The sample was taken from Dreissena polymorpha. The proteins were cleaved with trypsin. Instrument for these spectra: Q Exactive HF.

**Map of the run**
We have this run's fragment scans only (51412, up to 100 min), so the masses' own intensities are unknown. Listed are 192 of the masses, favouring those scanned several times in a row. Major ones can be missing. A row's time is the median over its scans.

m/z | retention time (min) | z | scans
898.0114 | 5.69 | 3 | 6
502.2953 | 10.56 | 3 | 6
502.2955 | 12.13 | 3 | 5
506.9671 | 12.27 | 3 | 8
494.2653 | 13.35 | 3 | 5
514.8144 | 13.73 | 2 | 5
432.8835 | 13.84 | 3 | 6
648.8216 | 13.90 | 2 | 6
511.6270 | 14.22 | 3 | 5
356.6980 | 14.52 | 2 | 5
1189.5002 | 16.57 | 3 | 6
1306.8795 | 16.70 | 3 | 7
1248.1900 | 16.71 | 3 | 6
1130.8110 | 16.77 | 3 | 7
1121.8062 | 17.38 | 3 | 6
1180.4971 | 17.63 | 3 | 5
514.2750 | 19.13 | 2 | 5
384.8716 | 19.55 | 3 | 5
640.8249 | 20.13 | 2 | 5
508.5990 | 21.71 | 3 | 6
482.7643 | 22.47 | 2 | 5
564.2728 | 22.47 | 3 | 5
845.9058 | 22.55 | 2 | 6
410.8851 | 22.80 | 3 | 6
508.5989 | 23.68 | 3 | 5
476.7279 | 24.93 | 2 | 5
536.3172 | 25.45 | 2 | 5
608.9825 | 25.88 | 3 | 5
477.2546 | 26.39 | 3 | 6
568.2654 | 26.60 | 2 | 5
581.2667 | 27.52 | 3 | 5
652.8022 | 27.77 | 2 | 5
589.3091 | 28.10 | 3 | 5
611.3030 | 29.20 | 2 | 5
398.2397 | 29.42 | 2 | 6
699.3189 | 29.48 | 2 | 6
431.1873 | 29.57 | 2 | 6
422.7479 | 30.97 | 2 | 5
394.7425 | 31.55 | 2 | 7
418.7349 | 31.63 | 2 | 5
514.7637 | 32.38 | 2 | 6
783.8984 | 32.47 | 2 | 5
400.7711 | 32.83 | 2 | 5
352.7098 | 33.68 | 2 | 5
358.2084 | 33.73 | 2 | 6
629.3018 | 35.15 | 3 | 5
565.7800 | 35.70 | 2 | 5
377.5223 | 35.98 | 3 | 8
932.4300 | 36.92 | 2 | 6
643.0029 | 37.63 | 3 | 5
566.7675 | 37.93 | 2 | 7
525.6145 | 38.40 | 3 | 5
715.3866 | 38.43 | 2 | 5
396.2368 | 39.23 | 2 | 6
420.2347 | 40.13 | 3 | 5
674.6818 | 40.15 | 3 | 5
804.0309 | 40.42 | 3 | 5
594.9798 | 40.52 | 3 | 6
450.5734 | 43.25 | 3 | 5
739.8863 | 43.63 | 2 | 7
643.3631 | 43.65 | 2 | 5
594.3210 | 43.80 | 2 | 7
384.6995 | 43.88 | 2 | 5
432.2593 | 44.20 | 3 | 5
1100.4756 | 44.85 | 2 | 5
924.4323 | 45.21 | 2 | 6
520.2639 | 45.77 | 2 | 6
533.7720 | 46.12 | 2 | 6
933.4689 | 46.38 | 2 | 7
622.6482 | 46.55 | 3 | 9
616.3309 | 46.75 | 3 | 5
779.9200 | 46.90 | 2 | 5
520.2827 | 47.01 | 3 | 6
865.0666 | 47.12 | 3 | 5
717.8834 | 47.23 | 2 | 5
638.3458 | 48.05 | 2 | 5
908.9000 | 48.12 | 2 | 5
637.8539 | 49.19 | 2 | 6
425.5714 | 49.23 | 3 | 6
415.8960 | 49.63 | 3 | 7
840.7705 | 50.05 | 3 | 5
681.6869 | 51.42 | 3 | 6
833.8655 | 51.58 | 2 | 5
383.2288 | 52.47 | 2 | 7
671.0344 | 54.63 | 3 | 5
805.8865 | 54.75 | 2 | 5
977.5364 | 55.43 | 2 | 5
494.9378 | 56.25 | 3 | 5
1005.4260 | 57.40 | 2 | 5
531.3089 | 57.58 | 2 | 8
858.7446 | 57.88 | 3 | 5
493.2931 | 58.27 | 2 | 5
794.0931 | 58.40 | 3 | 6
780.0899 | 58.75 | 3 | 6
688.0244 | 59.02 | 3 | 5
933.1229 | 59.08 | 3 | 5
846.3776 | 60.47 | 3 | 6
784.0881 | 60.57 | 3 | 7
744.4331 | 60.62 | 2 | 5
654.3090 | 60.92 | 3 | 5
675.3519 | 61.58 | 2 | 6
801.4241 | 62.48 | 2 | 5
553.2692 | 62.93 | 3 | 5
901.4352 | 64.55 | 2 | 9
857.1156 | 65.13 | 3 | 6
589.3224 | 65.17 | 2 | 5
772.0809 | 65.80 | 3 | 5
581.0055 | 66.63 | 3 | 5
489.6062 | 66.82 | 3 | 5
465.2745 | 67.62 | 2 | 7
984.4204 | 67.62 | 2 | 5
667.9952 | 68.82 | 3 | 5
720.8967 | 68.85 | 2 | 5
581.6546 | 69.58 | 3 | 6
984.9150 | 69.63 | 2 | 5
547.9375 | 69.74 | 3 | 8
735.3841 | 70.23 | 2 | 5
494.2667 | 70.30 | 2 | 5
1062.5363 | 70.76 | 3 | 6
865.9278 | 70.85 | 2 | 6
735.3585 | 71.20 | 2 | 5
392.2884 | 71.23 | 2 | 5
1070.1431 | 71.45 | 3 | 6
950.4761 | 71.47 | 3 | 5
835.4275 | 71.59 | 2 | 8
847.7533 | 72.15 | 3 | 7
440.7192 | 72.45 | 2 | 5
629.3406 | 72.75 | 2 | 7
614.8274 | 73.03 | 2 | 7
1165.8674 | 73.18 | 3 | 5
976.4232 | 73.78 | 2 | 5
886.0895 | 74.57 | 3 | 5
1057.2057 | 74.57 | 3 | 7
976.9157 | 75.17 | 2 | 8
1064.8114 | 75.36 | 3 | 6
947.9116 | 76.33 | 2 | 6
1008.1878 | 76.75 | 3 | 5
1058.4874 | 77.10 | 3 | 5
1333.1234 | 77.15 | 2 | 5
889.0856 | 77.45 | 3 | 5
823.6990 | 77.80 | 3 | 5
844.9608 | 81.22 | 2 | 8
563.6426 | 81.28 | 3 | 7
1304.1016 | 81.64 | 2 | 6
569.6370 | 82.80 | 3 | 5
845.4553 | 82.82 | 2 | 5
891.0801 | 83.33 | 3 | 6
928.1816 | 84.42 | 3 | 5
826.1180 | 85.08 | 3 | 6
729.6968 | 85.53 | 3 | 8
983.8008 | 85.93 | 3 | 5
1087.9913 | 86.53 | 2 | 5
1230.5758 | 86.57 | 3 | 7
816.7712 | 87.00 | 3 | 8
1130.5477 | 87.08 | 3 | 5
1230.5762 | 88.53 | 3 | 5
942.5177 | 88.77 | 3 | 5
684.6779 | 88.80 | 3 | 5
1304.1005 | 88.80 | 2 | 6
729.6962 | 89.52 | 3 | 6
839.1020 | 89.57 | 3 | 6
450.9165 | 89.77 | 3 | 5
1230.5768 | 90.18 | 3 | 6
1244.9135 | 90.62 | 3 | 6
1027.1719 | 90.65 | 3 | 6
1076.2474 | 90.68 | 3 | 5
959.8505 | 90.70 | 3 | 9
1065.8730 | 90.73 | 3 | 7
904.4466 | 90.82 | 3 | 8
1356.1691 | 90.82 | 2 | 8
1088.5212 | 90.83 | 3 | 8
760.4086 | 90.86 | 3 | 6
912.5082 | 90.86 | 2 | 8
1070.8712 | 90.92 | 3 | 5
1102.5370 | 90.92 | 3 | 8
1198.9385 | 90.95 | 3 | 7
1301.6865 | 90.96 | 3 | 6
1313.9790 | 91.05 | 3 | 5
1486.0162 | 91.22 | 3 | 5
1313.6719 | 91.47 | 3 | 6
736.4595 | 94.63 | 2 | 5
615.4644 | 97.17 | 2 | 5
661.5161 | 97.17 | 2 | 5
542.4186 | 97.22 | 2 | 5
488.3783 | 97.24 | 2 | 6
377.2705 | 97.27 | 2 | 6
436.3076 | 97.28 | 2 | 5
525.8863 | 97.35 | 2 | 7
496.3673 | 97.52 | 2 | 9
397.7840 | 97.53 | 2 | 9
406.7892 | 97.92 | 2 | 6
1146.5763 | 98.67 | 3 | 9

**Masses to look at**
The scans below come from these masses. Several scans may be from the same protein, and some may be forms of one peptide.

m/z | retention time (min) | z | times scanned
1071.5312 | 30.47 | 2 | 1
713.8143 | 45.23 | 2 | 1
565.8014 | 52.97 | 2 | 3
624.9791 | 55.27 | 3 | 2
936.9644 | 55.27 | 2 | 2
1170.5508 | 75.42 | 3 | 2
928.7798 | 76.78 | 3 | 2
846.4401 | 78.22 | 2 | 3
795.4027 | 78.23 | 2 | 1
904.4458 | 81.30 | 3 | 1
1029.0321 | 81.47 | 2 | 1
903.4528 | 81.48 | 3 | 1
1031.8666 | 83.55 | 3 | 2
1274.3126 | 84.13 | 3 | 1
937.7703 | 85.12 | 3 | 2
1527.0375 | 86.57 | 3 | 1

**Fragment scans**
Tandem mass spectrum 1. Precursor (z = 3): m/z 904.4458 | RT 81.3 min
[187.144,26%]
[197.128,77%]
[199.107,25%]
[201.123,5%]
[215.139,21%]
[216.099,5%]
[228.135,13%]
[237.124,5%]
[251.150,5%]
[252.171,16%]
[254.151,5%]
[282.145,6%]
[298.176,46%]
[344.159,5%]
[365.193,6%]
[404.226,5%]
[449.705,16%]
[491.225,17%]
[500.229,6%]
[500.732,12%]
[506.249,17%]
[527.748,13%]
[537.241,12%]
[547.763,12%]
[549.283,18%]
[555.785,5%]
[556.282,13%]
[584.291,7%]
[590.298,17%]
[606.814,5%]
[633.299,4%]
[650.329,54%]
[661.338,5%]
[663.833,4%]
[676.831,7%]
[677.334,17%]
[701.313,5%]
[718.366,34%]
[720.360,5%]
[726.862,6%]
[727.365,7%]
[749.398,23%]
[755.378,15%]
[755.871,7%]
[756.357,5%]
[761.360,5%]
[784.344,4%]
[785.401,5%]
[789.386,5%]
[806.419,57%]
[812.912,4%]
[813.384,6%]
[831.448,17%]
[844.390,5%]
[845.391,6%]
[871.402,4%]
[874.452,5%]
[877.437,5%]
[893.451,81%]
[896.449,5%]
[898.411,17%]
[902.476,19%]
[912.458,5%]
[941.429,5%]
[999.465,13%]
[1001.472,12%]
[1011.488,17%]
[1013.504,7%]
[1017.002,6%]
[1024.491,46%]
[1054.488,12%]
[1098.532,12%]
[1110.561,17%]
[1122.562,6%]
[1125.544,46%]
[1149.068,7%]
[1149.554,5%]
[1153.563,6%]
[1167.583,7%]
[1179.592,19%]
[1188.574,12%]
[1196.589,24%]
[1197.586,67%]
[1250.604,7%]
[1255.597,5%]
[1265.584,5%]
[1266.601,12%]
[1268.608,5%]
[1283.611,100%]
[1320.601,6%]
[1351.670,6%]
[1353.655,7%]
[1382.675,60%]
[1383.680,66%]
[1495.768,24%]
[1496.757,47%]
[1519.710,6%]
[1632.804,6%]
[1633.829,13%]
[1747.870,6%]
Matched peaks: nothing assigned
Rank 1: no confident match
Some peaks fit a peptide that may have been co-isolated: LTTPTYGDLNHLVSATMSGVTTC(+57.02)LR (3+, m/z 903.45): b(2) at 215.139, y(4) at 549.283, y(5) at 650.329, y(6) at 749.398, y(7) at 806.419, y(8) at 893.451, y(9) at 1024.491, y(10) at 1125.544, y(12) at 1283.611, y(13) at 1382.675, y(14) at 1495.768

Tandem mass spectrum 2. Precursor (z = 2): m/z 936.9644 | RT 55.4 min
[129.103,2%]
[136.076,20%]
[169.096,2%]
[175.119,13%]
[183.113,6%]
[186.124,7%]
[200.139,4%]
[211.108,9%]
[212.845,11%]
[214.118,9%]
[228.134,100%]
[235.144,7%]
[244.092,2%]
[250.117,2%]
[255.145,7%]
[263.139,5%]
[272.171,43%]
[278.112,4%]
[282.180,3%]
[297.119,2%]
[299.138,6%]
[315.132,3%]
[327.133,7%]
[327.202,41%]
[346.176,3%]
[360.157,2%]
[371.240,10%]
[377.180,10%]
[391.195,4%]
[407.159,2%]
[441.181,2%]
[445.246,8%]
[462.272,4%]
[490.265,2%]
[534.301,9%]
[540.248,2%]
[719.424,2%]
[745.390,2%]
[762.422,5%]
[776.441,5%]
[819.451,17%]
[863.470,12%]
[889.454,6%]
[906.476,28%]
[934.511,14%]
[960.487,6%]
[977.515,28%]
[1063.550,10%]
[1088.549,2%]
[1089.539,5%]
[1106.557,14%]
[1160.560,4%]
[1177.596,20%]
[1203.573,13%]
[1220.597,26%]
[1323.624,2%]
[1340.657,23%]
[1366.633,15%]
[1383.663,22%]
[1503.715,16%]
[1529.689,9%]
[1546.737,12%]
Matched peaks: y(1) +R at 175.119, y(2) +P at 272.171, y(3) +V at 371.240, y(4) +Y at 534.301, y(6) +GK(+43.01) at 762.422, y(7) +G at 819.451, y(8) +S at 906.476, y(9) +A at 977.515, y(10) +E at 1106.557, y(11) +N at 1220.597, y(12) +Y at 1383.663, y(13) +Y at 1546.737, b(2) +IN at 228.134, b(3) +V at 327.202, b(4) +Y at 490.265, y(2)-NH3 at 255.145, y(8)-NH3 at 889.454, y(9)-NH3 at 960.487, y(10)-H2O at 1088.549, y(10)-NH3 at 1089.539, y(11)-NH3 at 1203.573, y(12)-NH3 at 1366.633, y(13)-NH3 at 1529.689, b(2)-NH3 at 211.108, a(2) at 200.139, a(4) at 462.272, int NV-CO at 186.124, int NV at 214.118, int VY-CO at 235.144, int NE at 244.092, int YN-CO at 250.117, int VY at 263.139, int YN at 278.112, int NEA-H2O at 297.119, int YY-CO at 299.138, int NEA at 315.132, int YY at 327.133, int NVY at 377.180, int NVYY at 540.248, immonium Y at 136.076
Rank 1: INVYYNEASGGK(+43.01)YVPR, very likely
Source protein: a variant or close relative of Tubulin beta chain (DPMN_108111, A0A9D4K8G6)

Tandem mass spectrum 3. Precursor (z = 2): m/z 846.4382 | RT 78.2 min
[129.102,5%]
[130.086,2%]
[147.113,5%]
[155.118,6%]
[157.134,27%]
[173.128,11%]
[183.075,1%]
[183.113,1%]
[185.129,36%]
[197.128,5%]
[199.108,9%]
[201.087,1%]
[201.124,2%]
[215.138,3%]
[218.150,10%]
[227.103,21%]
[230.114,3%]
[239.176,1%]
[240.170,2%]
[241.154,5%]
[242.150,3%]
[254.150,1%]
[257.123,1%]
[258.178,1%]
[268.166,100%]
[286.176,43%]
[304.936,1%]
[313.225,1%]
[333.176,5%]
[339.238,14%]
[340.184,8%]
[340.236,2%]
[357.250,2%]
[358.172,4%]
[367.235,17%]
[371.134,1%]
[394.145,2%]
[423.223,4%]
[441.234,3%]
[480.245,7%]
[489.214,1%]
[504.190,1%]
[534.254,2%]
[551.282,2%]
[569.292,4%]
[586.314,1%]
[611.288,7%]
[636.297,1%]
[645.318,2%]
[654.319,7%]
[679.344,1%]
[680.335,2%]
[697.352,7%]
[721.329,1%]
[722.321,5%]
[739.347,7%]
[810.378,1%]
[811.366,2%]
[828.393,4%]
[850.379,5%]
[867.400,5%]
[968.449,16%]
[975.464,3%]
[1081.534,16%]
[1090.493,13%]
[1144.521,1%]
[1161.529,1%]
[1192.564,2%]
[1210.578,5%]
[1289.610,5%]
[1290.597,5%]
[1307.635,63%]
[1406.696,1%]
Matched peaks: y(1) +K at 147.113, y(2) +A at 218.150, y(3) +D at 333.176, y(4) +F at 480.245, y(5) +M at 611.288, y(6) +Q at 739.347, y(7) +Q at 867.400, y(8) +T at 968.449, y(9) +L at 1081.534, y(10) +E at 1210.578, y(11) +P at 1307.635, y(11) 2+ at 654.319, y(12) +V at 1406.696, b(2) +AL at 185.129, b(3) +T at 286.176, y(1)-H2O at 129.102, y(1)-NH3 at 130.086, y(2)-NH3 at 201.124, y(6)-H2O at 721.329, y(6)-NH3 at 722.321, y(7)-NH3 at 850.379, y(10)-H2O at 1192.564, y(11)-H2O at 1289.610, y(11)-NH3 at 1290.597, y(11)-H2O 2+ at 645.318, b(3)-H2O at 268.166, b(4)-H2O at 367.235, a(2) at 157.134, a(3) at 258.178, int VP at 197.128, int PE-CO at 199.108, int LT at 215.138, int PE at 227.103, int TQ at 230.114, int QQ at 257.123, int PEL at 340.184, int TQQ at 358.172, int MFD at 394.145, int PELT at 441.234, int TQQM at 489.214, int PELTQ at 569.292, int PELTQQ at 697.352
Rank 1: ALTVPELTQQMFDAK, near certain
Source protein: Tubulin beta chain (DPMN_108111, A0A9D4K8G6)

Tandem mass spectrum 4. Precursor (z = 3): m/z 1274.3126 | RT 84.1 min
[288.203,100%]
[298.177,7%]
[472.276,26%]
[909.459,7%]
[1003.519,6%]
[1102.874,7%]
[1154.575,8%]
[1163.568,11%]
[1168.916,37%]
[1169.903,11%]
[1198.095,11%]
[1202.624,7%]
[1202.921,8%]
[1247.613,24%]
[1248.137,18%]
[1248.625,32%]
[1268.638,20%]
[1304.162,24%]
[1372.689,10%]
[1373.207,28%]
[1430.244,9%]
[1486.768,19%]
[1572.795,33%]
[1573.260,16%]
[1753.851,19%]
Matched peaks: y(2) +LR at 288.203, y(21) 2+ at 1154.575, y(22) 2+ +S at 1198.095, y(23) 2+ +V at 1247.613, y(24) 2+ +L at 1304.162, y(25) 2+ +H at 1372.689, y(26) 2+ +N(+0.98) at 1430.244, y(27) 2+ +L at 1486.768, y(29) 2+ +GD at 1572.795, y(33) 3+ at 1202.921, b(3)-H2O at 298.177, p-NH3 3+ at 1268.638
Rank 1: LTTPTYGDLN(+0.98)HLVSATMSGVTTC(+57.02)LRFPGQLNADLR, toss-up / LTTPTYGDLNHLVSATMSGVTTC(+57.02)LRFPGQLNADLR with an M+1 precursor, long shot
Either deamidation, or the instrument picked a heavier isotope.
Source protein: Tubulin beta chain (DPMN_108111, A0A9D4K8G6)

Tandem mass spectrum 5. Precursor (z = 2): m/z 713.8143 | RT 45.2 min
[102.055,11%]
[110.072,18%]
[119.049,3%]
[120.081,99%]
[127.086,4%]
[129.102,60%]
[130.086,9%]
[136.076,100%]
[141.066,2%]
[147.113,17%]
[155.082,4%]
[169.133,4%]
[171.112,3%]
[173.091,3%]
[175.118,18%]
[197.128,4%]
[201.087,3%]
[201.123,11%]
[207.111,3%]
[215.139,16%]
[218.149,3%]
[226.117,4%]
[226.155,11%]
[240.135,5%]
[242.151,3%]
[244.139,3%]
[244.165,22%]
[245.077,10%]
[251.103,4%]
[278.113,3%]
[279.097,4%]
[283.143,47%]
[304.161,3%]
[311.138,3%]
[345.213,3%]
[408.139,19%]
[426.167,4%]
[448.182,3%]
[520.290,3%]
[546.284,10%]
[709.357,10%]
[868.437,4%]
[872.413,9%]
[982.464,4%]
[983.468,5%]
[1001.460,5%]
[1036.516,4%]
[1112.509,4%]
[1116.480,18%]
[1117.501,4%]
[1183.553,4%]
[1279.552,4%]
Matched peaks: y(1) +K at 147.113, y(2) +P at 244.165, y(3) +T at 345.213, y(5) +NS at 546.284, y(6) +Y at 709.357, y(7) +Y at 872.413, y(8) +E at 1001.460, y(9) +D at 1116.480, y(10) +Y at 1279.552, b(2) +FY at 311.138, b(3) +D at 426.167, y(1)-H2O at 129.102, y(1)-NH3 at 130.086, y(2)-H2O at 226.155, a(2) at 283.143, int DE at 245.077, int YD-CO at 251.103, int YN at 278.113, int YD at 279.097, int YDE at 408.139, immonium E at 102.055, immonium F at 120.081, immonium Y at 136.076
Rank 1: FYDEYYNSTPK, near certain
Source protein: Dolichyl-diphosphooligosaccharide--protein glycosyltransferase subunit DAD1 (DPMN_070526, A0A9D3Z643)

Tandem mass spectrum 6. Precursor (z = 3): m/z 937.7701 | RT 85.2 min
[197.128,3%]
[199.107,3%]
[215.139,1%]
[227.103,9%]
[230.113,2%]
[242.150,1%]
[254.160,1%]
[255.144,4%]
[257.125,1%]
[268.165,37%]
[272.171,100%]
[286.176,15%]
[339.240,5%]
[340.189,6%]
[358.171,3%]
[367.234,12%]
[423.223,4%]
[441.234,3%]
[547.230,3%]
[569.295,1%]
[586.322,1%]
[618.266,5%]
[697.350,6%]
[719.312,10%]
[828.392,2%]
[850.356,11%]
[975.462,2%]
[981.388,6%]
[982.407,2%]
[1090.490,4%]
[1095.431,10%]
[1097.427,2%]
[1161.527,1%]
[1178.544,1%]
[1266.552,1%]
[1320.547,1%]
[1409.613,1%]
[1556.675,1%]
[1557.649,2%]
Matched peaks: y(2) +PR at 272.171, y(4) +C(+57.02)D at 547.230, y(5) +A at 618.266, y(6) +T at 719.312, y(7) +M at 850.356, y(8) +M at 981.388, y(9) +N at 1095.431, y(10) +K(+43.01) at 1266.552, b(3) +ALT at 286.176, y(2)-H2O at 254.160, y(2)-NH3 at 255.144, y(11)-NH3 at 1320.547, b(3)-H2O at 268.165, b(4)-H2O at 367.234, int VP at 197.128, int PE-CO at 199.107, int LT at 215.139, int PE at 227.103, int TQ at 230.113, int QQ at 257.125, int PEL at 340.189, int TQQ at 358.171, int PELT at 441.234, int PELTQ at 569.295, int PELTQQ at 697.350
Rank 1: ALTVPELTQQMFDAK(+43.01)NMMTAC(+57.02)DPR, long shot
Source protein: Tubulin beta chain (DPMN_108111, A0A9D4K8G6), if the peptide is right

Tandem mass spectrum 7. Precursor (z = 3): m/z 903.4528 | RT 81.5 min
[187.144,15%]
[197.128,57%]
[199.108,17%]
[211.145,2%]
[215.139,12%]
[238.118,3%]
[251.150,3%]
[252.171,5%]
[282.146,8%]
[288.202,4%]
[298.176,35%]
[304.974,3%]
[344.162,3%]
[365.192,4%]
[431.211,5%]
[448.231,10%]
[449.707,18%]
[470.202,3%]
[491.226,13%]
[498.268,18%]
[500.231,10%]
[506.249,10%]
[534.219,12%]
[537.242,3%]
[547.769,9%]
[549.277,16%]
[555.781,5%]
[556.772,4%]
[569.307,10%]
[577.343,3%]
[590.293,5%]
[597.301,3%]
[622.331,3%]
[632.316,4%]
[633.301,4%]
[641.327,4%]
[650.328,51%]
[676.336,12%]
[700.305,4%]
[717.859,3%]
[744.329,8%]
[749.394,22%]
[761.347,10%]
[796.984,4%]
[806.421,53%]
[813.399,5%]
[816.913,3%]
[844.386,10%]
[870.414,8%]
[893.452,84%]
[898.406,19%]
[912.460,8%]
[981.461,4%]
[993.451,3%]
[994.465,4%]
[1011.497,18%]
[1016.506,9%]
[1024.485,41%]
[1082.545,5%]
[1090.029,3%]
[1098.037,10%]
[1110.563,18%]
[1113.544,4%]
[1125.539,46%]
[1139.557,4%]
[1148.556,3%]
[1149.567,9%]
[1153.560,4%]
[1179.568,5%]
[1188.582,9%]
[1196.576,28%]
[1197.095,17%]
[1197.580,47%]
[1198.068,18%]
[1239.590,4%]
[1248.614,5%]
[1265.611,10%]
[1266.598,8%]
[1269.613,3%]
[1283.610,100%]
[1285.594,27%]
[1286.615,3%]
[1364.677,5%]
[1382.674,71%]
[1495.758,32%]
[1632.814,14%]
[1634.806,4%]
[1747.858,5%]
Matched peaks: y(2) +LR at 288.202, y(3) +C(+57.02) at 448.231, y(4) +T at 549.277, y(5) +T at 650.328, y(6) +V at 749.394, y(7) +G at 806.421, y(8) +S at 893.452, y(9) +M at 1024.485, y(10) +T at 1125.539, y(11) +A at 1196.576, y(12) +S at 1283.610, y(13) +V at 1382.674, y(14) +L at 1495.758, y(15) +H at 1632.814, y(15) 2+ at 816.913, y(19) 2+ at 1016.506, y(20) 2+ +Y at 1098.037, y(21) 2+ +T at 1148.556, y(22) 2+ +P at 1197.095, b(2) +LT at 215.139, y(3)-NH3 at 431.211, y(5)-H2O at 632.316, y(5)-NH3 at 633.301, y(12)-H2O at 1265.611, y(12)-NH3 at 1266.598, y(13)-H2O at 1364.677, y(21)-H2O 2+ at 1139.557, y(22)-NH3 2+ at 1188.582, b(2)-H2O at 197.128, b(3)-H2O at 298.176, a(2) at 187.144, int TP at 199.108, int HL at 251.150, int LNH at 365.192, int PTYGD at 534.219
Rank 1: LTTPTYGDLNHLVSATMSGVTTC(+57.02)LR, near certain
Source protein: Tubulin beta chain (DPMN_108111, A0A9D4K8G6)

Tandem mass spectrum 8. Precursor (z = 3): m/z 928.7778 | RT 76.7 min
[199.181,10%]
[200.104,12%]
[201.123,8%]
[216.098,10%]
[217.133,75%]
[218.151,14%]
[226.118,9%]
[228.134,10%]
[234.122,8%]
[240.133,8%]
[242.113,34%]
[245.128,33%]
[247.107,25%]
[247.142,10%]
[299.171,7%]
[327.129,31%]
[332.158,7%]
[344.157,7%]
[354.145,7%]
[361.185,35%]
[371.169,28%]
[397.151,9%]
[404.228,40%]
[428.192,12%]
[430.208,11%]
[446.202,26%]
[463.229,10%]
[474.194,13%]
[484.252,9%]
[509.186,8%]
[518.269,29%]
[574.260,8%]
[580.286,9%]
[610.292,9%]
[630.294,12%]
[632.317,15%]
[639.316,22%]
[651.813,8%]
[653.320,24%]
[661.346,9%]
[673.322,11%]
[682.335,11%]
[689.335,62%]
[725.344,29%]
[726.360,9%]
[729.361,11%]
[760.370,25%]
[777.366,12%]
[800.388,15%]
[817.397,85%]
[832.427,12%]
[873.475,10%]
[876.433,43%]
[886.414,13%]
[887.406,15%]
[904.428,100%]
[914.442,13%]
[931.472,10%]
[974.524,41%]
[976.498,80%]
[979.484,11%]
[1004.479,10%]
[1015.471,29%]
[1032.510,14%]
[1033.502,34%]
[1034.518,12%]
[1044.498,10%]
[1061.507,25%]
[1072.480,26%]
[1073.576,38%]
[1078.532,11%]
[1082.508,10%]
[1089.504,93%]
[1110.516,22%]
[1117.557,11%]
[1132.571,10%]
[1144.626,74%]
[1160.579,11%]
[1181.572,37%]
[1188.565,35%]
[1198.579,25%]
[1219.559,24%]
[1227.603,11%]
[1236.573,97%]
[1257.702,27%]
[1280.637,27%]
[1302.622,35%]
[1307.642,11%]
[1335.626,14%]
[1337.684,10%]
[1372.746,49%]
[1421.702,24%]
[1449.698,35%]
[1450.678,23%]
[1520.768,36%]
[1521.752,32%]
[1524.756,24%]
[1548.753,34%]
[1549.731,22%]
Matched peaks: y(2) +AK at 218.151, y(3) +W at 404.228, y(4) +N at 518.269, y(5) +N at 632.317, y(6) +G at 689.335, y(7) +A at 760.370, y(8) +G at 817.397, y(9) +S at 904.428, y(11) +GQ at 1089.504, y(12) +F at 1236.573, y(22) 2+ at 1198.579, b(3) +SGP at 242.113, b(5) +FG at 446.202, b(6) +Q at 574.260, b(7) +V at 673.322, b(9) +FR at 976.498, b(11) +PD at 1188.565, b(12) +N at 1302.622, b(12) 2+ at 651.813, b(13) +F at 1449.698, b(13) 2+ at 725.344, b(14) +V at 1548.753, y(2)-NH3 at 201.123, y(9)-H2O at 886.414, y(9)-NH3 at 887.406, y(11)-NH3 at 1072.480, b(4)-H2O at 371.169, b(5)-H2O at 428.192, b(19)-NH3 2+ at 1004.479, a(11) at 1160.579, a(14) at 1520.768, int QS at 216.098, int PF-CO at 217.133, int QV at 228.134, int PF at 245.128, int VF at 247.142, int PDN at 327.129, int QSGA at 344.157, int NFV at 361.185, int PFGQ at 430.208, int PDNF at 474.194
Rank 1: SGPFGQVFRPDNFVFGQSGAGNNWAK, near certain
Source protein: Tubulin beta chain (DPMN_108111, A0A9D4K8G6)

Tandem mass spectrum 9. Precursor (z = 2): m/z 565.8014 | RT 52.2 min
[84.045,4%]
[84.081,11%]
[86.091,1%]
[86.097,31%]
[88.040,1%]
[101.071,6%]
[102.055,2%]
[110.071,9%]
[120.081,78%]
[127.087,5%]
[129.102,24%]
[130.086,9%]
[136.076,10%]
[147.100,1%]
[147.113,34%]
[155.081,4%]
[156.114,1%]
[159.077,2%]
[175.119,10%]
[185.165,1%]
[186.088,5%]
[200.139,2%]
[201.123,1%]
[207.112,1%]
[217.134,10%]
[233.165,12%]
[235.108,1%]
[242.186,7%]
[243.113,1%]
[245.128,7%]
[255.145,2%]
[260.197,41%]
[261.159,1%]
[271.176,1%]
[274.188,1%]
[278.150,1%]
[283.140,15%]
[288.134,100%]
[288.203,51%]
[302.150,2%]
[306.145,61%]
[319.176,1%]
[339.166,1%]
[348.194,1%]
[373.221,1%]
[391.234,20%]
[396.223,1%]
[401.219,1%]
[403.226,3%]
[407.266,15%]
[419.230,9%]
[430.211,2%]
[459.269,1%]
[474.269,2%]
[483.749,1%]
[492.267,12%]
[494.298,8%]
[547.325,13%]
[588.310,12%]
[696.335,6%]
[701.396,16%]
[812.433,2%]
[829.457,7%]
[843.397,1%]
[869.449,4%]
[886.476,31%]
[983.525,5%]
Matched peaks: y(1) +R at 175.119, y(2) +L at 288.203, y(3) +D at 403.226, y(4) +A at 474.269, y(5) +N at 588.310, y(6) +L at 701.396, y(7) +Q at 829.457, y(8) +G at 886.476, y(9) +P at 983.525, y(9) 2+ at 492.267, b(2) +FP at 245.128, b(3) +G at 302.150, b(4) +Q at 430.211, b(8) at 843.397, y(2)-NH3 at 271.176, y(7)-NH3 at 812.433, y(8)-NH3 at 869.449, y(9)-NH3 2+ at 483.749, a(2) at 217.134, int PGQ at 283.140, int PGQL at 396.223, immonium Q-NH3 at 84.045, immonium L/I at 86.097, immonium D at 88.040, immonium Q at 101.071, immonium F at 120.081
Rank 1: FPGQLNADLR, near certain
Source protein: Tubulin beta chain (DPMN_108111, A0A9D4K8G6)

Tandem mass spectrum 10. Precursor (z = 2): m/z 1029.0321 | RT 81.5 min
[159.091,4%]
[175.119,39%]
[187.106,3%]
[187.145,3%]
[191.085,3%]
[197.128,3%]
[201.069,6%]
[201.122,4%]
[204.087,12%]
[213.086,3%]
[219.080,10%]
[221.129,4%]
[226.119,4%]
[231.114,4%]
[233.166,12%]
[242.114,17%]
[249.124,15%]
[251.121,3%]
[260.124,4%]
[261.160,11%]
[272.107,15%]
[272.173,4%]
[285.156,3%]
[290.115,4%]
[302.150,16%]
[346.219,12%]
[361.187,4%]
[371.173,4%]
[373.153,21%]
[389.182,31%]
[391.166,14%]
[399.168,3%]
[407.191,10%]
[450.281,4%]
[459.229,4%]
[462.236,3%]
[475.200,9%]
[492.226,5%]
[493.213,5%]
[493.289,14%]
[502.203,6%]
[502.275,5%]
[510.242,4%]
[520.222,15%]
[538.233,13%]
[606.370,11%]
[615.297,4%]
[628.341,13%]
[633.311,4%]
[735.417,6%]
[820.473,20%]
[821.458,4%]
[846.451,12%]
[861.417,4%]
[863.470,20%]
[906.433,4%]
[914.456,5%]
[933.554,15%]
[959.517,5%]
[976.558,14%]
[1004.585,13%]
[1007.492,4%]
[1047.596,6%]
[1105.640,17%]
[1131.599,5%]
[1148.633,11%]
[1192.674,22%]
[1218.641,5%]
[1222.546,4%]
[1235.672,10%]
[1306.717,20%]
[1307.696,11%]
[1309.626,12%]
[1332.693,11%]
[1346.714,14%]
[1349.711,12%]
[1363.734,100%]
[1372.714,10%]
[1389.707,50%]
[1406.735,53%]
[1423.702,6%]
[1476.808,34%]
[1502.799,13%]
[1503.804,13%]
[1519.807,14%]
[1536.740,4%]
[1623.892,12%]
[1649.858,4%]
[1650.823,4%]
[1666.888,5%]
Matched peaks: y(1) +R at 175.119, y(2) +K(+43.01) at 346.219, y(3) +F at 493.289, y(4) +L at 606.370, y(5) +E at 735.417, y(6) +Q at 863.470, y(7) +I at 976.558, y(8) +A at 1047.596, y(9) +T at 1148.633, y(10) +S at 1235.672, y(11) +N at 1349.711, y(12) +G at 1406.735, y(13) +I at 1519.807, y(14) +F at 1666.888, b(2) +MS at 219.080, b(3) +A at 290.115, b(4) +T at 391.166, b(5) +F at 538.233, y(6)-NH3 at 846.451, y(7)-NH3 at 959.517, y(9)-NH3 at 1131.599, y(10)-NH3 at 1218.641, y(11)-NH3 at 1332.693, y(12)-NH3 at 1389.707, y(13)-NH3 at 1502.799, y(14)-NH3 at 1649.858, b(2)-H2O at 201.069, b(3)-H2O at 272.107, b(4)-H2O at 373.153, b(5)-H2O at 520.222, b(6)-H2O at 633.311, a(2) at 191.085, int TF-CO at 221.129, int TF-H2O at 231.114, int FI-CO at 233.166, int SAT-H2O at 242.114, int TF at 249.124, int SAT at 260.124, int FI at 261.160, int IGN at 285.156, int SATF at 407.191, y(13)-NH3 iso1 at 1503.804
Rank 1: MSATFIGNSTAIQELFK(+43.01)R, very likely
Source protein: Tubulin beta chain (DPMN_108111, A0A9D4K8G6)

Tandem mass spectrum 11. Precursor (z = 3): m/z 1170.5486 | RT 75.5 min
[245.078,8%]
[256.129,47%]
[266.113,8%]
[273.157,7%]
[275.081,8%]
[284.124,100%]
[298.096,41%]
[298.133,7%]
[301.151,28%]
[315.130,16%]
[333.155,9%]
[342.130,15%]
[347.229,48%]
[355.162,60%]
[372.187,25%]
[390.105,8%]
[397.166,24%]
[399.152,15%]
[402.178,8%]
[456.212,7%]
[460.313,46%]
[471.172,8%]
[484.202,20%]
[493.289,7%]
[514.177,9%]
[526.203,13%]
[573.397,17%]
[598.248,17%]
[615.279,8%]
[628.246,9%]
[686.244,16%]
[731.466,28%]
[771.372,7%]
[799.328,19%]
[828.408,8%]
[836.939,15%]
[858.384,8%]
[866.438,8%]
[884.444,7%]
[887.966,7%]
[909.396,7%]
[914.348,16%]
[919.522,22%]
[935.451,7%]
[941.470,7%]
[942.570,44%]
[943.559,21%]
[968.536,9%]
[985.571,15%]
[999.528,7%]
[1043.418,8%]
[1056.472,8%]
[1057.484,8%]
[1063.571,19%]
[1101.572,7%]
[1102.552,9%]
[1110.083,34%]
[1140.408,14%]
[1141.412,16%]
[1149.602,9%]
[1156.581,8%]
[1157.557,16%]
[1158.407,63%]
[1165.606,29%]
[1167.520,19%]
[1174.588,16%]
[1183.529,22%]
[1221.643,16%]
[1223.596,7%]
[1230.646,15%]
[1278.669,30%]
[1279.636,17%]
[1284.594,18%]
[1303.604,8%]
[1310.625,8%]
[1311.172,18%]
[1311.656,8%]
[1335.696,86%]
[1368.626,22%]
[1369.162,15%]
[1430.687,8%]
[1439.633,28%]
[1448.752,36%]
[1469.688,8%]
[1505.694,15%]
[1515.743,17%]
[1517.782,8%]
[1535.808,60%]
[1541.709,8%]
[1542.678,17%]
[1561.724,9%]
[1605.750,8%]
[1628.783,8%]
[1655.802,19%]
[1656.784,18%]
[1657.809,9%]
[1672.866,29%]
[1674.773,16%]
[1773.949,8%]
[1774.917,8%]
Matched peaks: y(3) +ISK at 347.229, y(4) +L at 460.313, y(5) +L at 573.397, y(7) +GT at 731.466, y(9) +GM at 919.522, y(11) +GS at 1063.571, y(13) +GT at 1221.643, y(14) +G at 1278.669, y(15) +G at 1335.696, y(17) +SL at 1535.808, y(18) +H at 1672.866, y(18) 2+ at 836.939, y(23) 2+ at 1110.083, y(25) 2+ +LQ at 1230.646, b(2) +K(+43.01)E at 301.151, b(3) +A at 372.187, b(5) +EN at 615.279, y(17)-H2O at 1517.782, y(21)-NH3 2+ at 999.528, y(23)-NH3 2+ at 1101.572, y(24)-NH3 2+ at 1165.606, b(2)-NH3 at 284.124, b(3)-NH3 at 355.162, b(4)-NH3 at 484.202, b(5)-NH3 at 598.248, a(2) at 273.157, int NC(+57.02) at 275.081, int AEN at 315.130, int QGF at 333.155, int NC(+57.02)D at 390.105, int C(+57.02)LQ at 402.178
Rank 1: K(+43.01)EAENC(+57.02)DC(+57.02)LQGFQLTHSLGGGTGSGMGTLLISK, very likely
Source protein: a variant or close relative of Tubulin beta chain (DPMN_108111, A0A9D4K8G6)

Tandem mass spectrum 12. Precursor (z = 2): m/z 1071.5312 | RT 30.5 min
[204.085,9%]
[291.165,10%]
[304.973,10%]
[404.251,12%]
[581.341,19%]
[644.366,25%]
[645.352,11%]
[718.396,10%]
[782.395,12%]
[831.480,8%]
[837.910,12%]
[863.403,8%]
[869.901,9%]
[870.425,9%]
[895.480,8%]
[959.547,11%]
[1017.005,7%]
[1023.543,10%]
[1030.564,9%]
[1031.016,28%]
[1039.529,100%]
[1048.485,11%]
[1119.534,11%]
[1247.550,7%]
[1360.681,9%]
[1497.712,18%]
Matched peaks: y(3) +GSK at 291.165, y(4) +I at 404.251, y(8) at 863.403, y(10) +GQ at 1048.485, y(11) +A at 1119.534, y(13) +IQ at 1360.681, y(14) +H at 1497.712, b(6) at 782.395, b(7) +I at 895.480, b(8) +Q at 1023.543, b(15) 2+ at 869.901, b(5)-CH4SO at 581.341, b(6)-CH4SO at 718.396, b(7)-CH4SO at 831.480, b(8)-CH4SO at 959.547, p-CH4SO 2+ at 1039.529
Rank 1: M(+15.99)REIVHIQAGQC(+57.02)GNQIGSK, very likely
Source protein: a variant or close relative of Tubulin beta chain (DPMN_108111, A0A9D4K8G6)

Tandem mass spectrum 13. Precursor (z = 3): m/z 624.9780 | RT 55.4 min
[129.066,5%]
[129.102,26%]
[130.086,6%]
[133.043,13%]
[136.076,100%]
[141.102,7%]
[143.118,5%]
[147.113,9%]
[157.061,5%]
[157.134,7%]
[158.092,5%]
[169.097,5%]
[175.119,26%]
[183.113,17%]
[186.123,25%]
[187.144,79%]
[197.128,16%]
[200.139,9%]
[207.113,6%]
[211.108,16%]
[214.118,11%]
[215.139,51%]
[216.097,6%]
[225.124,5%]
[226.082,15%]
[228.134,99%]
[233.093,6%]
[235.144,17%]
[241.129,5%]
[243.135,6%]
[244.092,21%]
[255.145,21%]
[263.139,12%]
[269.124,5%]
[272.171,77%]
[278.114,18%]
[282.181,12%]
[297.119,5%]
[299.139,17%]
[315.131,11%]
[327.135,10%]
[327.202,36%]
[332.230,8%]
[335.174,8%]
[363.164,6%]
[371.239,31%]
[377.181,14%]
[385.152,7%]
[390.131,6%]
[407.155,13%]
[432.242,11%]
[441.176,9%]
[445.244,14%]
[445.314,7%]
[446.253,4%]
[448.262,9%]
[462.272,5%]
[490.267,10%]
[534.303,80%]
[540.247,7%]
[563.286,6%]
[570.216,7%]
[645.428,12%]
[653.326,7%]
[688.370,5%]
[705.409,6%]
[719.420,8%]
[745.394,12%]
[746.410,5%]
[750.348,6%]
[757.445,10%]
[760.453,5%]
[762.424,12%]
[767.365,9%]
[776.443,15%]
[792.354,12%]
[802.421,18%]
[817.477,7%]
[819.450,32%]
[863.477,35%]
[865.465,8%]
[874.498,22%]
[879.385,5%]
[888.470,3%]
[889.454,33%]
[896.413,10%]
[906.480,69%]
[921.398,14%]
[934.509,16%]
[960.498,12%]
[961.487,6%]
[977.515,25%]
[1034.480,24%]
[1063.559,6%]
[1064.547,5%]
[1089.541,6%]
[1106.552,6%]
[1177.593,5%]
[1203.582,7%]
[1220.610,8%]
The same neutral mass as scan 2, in a different charge state and at about the same time. Recurring here: scan 2's y(3), y(4), y(6), y(7), y(8), y(9), y(10) and y(11).
Matched peaks: y(1) +R at 175.119, y(2) +P at 272.171, y(3) +V at 371.239, y(3) 2+ at 186.123, y(4) +Y at 534.303, y(5) +K(+43.01) at 705.409, y(6) +G at 762.424, y(7) +G at 819.450, y(8) +S at 906.480, y(9) +A at 977.515, y(10) +E at 1106.552, y(11) +N at 1220.610, b(2) +IN at 228.134, b(3) +V at 327.202, b(4) +Y at 490.267, b(5) +Y at 653.326, b(6) +N at 767.365, b(7) +E at 896.413, y(1)-NH3 at 158.092, y(2)-NH3 at 255.145, y(5)-NH3 at 688.370, y(6)-NH3 at 745.394, y(7)-NH3 at 802.421, y(8)-H2O at 888.470, y(8)-NH3 at 889.454, y(9)-NH3 at 960.498, y(10)-NH3 at 1089.541, y(11)-NH3 at 1203.582, b(2)-NH3 at 211.108, b(6)-NH3 at 750.348, b(7)-NH3 at 879.385, a(2) at 200.139, a(4) at 462.272, int VP at 197.128, int NV at 214.118, int ASG at 216.097, int NE-H2O at 226.082, int VY-CO at 235.144, int NE at 244.092, int VY at 263.139, int YN at 278.114, int NEA-H2O at 297.119, int YY-CO at 299.139, int NEA at 315.131, int YY at 327.135, int NVY at 377.181, int YNE at 407.155, int YYN at 441.176, int NVYY at 540.247, int YYNE at 570.216, immonium Y at 136.076
Rank 1: INVYYNEASGGK(+43.01)YVPR, very likely
Source protein: a variant or close relative of Tubulin beta chain (DPMN_108111, A0A9D4K8G6)

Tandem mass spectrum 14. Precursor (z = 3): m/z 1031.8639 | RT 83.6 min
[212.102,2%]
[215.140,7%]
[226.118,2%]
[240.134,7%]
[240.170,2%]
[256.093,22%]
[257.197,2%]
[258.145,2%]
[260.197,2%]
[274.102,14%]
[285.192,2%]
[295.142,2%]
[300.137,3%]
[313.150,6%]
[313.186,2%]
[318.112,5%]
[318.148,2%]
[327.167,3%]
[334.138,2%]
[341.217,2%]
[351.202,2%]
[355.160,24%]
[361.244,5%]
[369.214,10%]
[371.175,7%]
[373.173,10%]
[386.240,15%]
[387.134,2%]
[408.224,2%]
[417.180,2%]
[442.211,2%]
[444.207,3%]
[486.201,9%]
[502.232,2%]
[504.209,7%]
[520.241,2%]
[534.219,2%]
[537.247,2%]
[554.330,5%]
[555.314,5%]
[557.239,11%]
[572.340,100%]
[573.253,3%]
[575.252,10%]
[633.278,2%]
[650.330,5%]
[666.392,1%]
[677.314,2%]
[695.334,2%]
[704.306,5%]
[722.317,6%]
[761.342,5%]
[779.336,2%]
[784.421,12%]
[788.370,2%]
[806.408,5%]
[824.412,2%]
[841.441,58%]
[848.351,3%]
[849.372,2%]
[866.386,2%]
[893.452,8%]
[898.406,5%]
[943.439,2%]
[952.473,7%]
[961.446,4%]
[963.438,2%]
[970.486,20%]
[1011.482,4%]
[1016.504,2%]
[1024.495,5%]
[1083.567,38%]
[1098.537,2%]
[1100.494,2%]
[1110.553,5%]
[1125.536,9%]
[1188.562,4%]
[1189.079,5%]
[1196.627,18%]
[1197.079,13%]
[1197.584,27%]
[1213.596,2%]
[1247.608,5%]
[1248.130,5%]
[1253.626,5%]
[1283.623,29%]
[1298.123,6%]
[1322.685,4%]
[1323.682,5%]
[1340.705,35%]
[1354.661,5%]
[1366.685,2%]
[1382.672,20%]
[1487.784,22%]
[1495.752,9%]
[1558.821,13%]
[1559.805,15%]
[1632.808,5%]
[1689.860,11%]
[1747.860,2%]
Compared with scan 7, the neutral mass is about 385.23 Da heavier. Shared peaks include scan 7's y(9), y(10), y(12), y(13), y(14), y(15), y(19) 2+ and y(22) 2+.
Matched peaks: y(5) at 650.330, y(7) +GV at 806.408, y(8) +S at 893.452, y(9) +M at 1024.495, y(10) +T at 1125.536, y(12) +SA at 1283.623, y(13) +V at 1382.672, y(14) +L at 1495.752, y(15) +H at 1632.808, y(19) 2+ at 1016.504, y(22) 2+ +PTY at 1197.079, y(23) 2+ +T at 1247.608, y(24) 2+ +T at 1298.123, y(25) 2+ +L at 1354.661, b(2) +TL at 215.140, b(3) +K(+43.01) at 386.240, b(25) 2+ at 1323.682, y(22)-NH3 2+ at 1188.562, y(27)-H2O 2+ at 1487.784, b(3)-NH3 at 369.214, int VSA-H2O at 240.134, int VSA at 258.145, int PTYGD at 534.219, y(22) 2+ iso1 at 1197.584
Rank 1: TLK(+43.01)LTTPTYGDLNHLVSATMSGVTTC(+57.02)LR, very likely
Source protein: Tubulin beta chain (DPMN_108111, A0A9D4K8G6)

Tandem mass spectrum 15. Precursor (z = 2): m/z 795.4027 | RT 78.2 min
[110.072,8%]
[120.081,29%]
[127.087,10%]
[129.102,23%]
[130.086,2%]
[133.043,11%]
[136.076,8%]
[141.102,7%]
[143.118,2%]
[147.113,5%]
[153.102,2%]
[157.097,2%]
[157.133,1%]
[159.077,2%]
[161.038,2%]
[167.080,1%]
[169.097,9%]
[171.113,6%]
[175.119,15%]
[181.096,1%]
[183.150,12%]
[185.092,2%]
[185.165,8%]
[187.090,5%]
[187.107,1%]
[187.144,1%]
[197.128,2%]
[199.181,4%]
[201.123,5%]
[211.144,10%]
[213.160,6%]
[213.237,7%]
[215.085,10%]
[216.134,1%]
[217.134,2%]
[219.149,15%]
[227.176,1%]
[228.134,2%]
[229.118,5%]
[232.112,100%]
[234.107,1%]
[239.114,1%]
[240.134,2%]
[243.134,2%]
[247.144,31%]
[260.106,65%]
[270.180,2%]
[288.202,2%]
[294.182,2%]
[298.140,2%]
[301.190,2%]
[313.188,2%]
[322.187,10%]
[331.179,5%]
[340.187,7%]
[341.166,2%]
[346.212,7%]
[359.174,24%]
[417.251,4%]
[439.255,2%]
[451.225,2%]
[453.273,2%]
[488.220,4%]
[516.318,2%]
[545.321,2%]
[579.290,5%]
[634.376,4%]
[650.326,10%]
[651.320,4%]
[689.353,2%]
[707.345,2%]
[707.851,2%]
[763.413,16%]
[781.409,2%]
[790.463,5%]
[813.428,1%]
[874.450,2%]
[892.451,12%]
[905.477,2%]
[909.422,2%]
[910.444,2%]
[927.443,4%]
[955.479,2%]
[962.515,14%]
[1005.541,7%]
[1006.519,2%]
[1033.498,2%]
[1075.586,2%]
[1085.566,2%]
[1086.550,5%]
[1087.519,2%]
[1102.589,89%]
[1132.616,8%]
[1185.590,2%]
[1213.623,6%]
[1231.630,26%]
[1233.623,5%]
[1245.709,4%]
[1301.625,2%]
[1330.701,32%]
Matched peaks: y(1) +R at 175.119, y(2) +F at 322.187, y(4) +QE at 579.290, y(5) +A at 650.326, y(6) +L at 763.413, y(7) +E at 892.451, y(8) +L at 1005.541, y(9) +P at 1102.589, y(10) +E at 1231.630, y(11) +V at 1330.701, b(2) +C(+57.02)V at 260.106, b(3) +V at 359.174, b(4) +E at 488.220, y(7)-H2O at 874.450, y(9)-NH3 at 1085.566, y(10)-H2O at 1213.623, b(3)-H2O at 341.166, a(1) at 133.043, a(2) at 232.112, a(3) at 331.179, int PL-CO at 183.150, int VE-CO at 201.123, int PL at 211.144, int VE at 229.118, int LE at 243.134, int LAQ at 313.188, int EPL at 340.187, int VEPL at 439.255, int PLEL at 453.273, immonium F at 120.081
Rank 1: C(+57.02)VVEPLELAQEFR, near certain
Source protein: NADH dehydrogenase [ubiquinone] iron-sulfur protein 3, mitochondrial (DPMN_178284, A0A9D4EEQ9)

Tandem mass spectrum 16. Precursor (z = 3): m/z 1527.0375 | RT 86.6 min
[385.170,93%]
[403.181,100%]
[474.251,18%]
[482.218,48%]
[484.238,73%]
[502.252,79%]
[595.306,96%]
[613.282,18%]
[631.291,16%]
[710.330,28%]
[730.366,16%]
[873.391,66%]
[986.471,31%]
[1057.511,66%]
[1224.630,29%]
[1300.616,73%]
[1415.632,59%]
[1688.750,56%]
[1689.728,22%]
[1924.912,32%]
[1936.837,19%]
Matched peaks: y(3) +C(+57.02)FR at 482.218, y(4) +I at 595.306, y(5) +D at 710.330, y(6) +Y at 873.391, y(7) +L at 986.471, y(8) +A at 1057.511, y(10) +NE at 1300.616, y(11) +D at 1415.632, y(13) +C(+57.02)I at 1688.750
Rank 1: VSDSVVEPYNATLSVHQLVENTDETYC(+57.02)IDNEALYDIC(+57.02)FR, toss-up
Source protein: a variant or close relative of Tubulin beta chain (DPMN_108111, A0A9D4K8G6), if the peptide is right

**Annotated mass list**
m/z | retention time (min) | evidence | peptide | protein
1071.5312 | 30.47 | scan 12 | M(+15.99)REIVHIQAGQC(+57.02)GNQIGSK | a variant or close relative of Tubulin beta chain (A0A9D4K8G6)
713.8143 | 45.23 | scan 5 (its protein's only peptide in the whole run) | FYDEYYNSTPK | Dolichyl-diphosphooligosaccharide--protein glycosyltransferase subunit DAD1 (A0A9D3Z643) (rests on one peptide)
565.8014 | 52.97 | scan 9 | FPGQLNADLR | Tubulin beta chain (A0A9D4K8G6)
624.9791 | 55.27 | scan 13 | INVYYNEASGGK(+43.01)YVPR | a variant or close relative of Tubulin beta chain (A0A9D4K8G6)
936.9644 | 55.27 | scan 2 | INVYYNEASGGK(+43.01)YVPR | a variant or close relative of Tubulin beta chain (A0A9D4K8G6)
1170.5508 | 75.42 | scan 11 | K(+43.01)EAENC(+57.02)DC(+57.02)LQGFQLTHSLGGGTGSGMGTLLISK | a variant or close relative of Tubulin beta chain (A0A9D4K8G6)
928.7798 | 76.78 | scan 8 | SGPFGQVFRPDNFVFGQSGAGNNWAK | Tubulin beta chain (A0A9D4K8G6)
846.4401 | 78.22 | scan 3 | ALTVPELTQQMFDAK | Tubulin beta chain (A0A9D4K8G6)
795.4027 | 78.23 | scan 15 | C(+57.02)VVEPLELAQEFR | NADH dehydrogenase [ubiquinone] iron-sulfur protein 3, mitochondrial (A0A9D4EEQ9)
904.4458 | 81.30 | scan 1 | unknown | -
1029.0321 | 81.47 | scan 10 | MSATFIGNSTAIQELFK(+43.01)R | Tubulin beta chain (A0A9D4K8G6)
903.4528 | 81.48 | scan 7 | LTTPTYGDLNHLVSATMSGVTTC(+57.02)LR | Tubulin beta chain (A0A9D4K8G6)
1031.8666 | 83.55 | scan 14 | TLK(+43.01)LTTPTYGDLNHLVSATMSGVTTC(+57.02)LR | Tubulin beta chain (A0A9D4K8G6)
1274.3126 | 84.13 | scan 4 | LTTPTYGDLN(+0.98)HLVSATMSGVTTC(+57.02)LRFPGQLNADLR (uncertain) | Tubulin beta chain (A0A9D4K8G6)
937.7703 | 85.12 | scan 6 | ALTVPELTQQMFDAK(+43.01)NMMTAC(+57.02)DPR (only a guess) | Tubulin beta chain (A0A9D4K8G6), if the peptide is right
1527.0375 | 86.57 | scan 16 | VSDSVVEPYNATLSVHQLVENTDETYC(+57.02)IDNEALYDIC(+57.02)FR (uncertain) | a variant or close relative of Tubulin beta chain (A0A9D4K8G6), if the peptide is right

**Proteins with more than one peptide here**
- Scans 2, 3, 4, 7, 8, 9, 10, 11, 12, 13 and 14: 10 peptides of Tubulin beta chain (DPMN_108111, A0A9D4K8G6) or of its close relatives. Scans 6 and 16 may belong here too.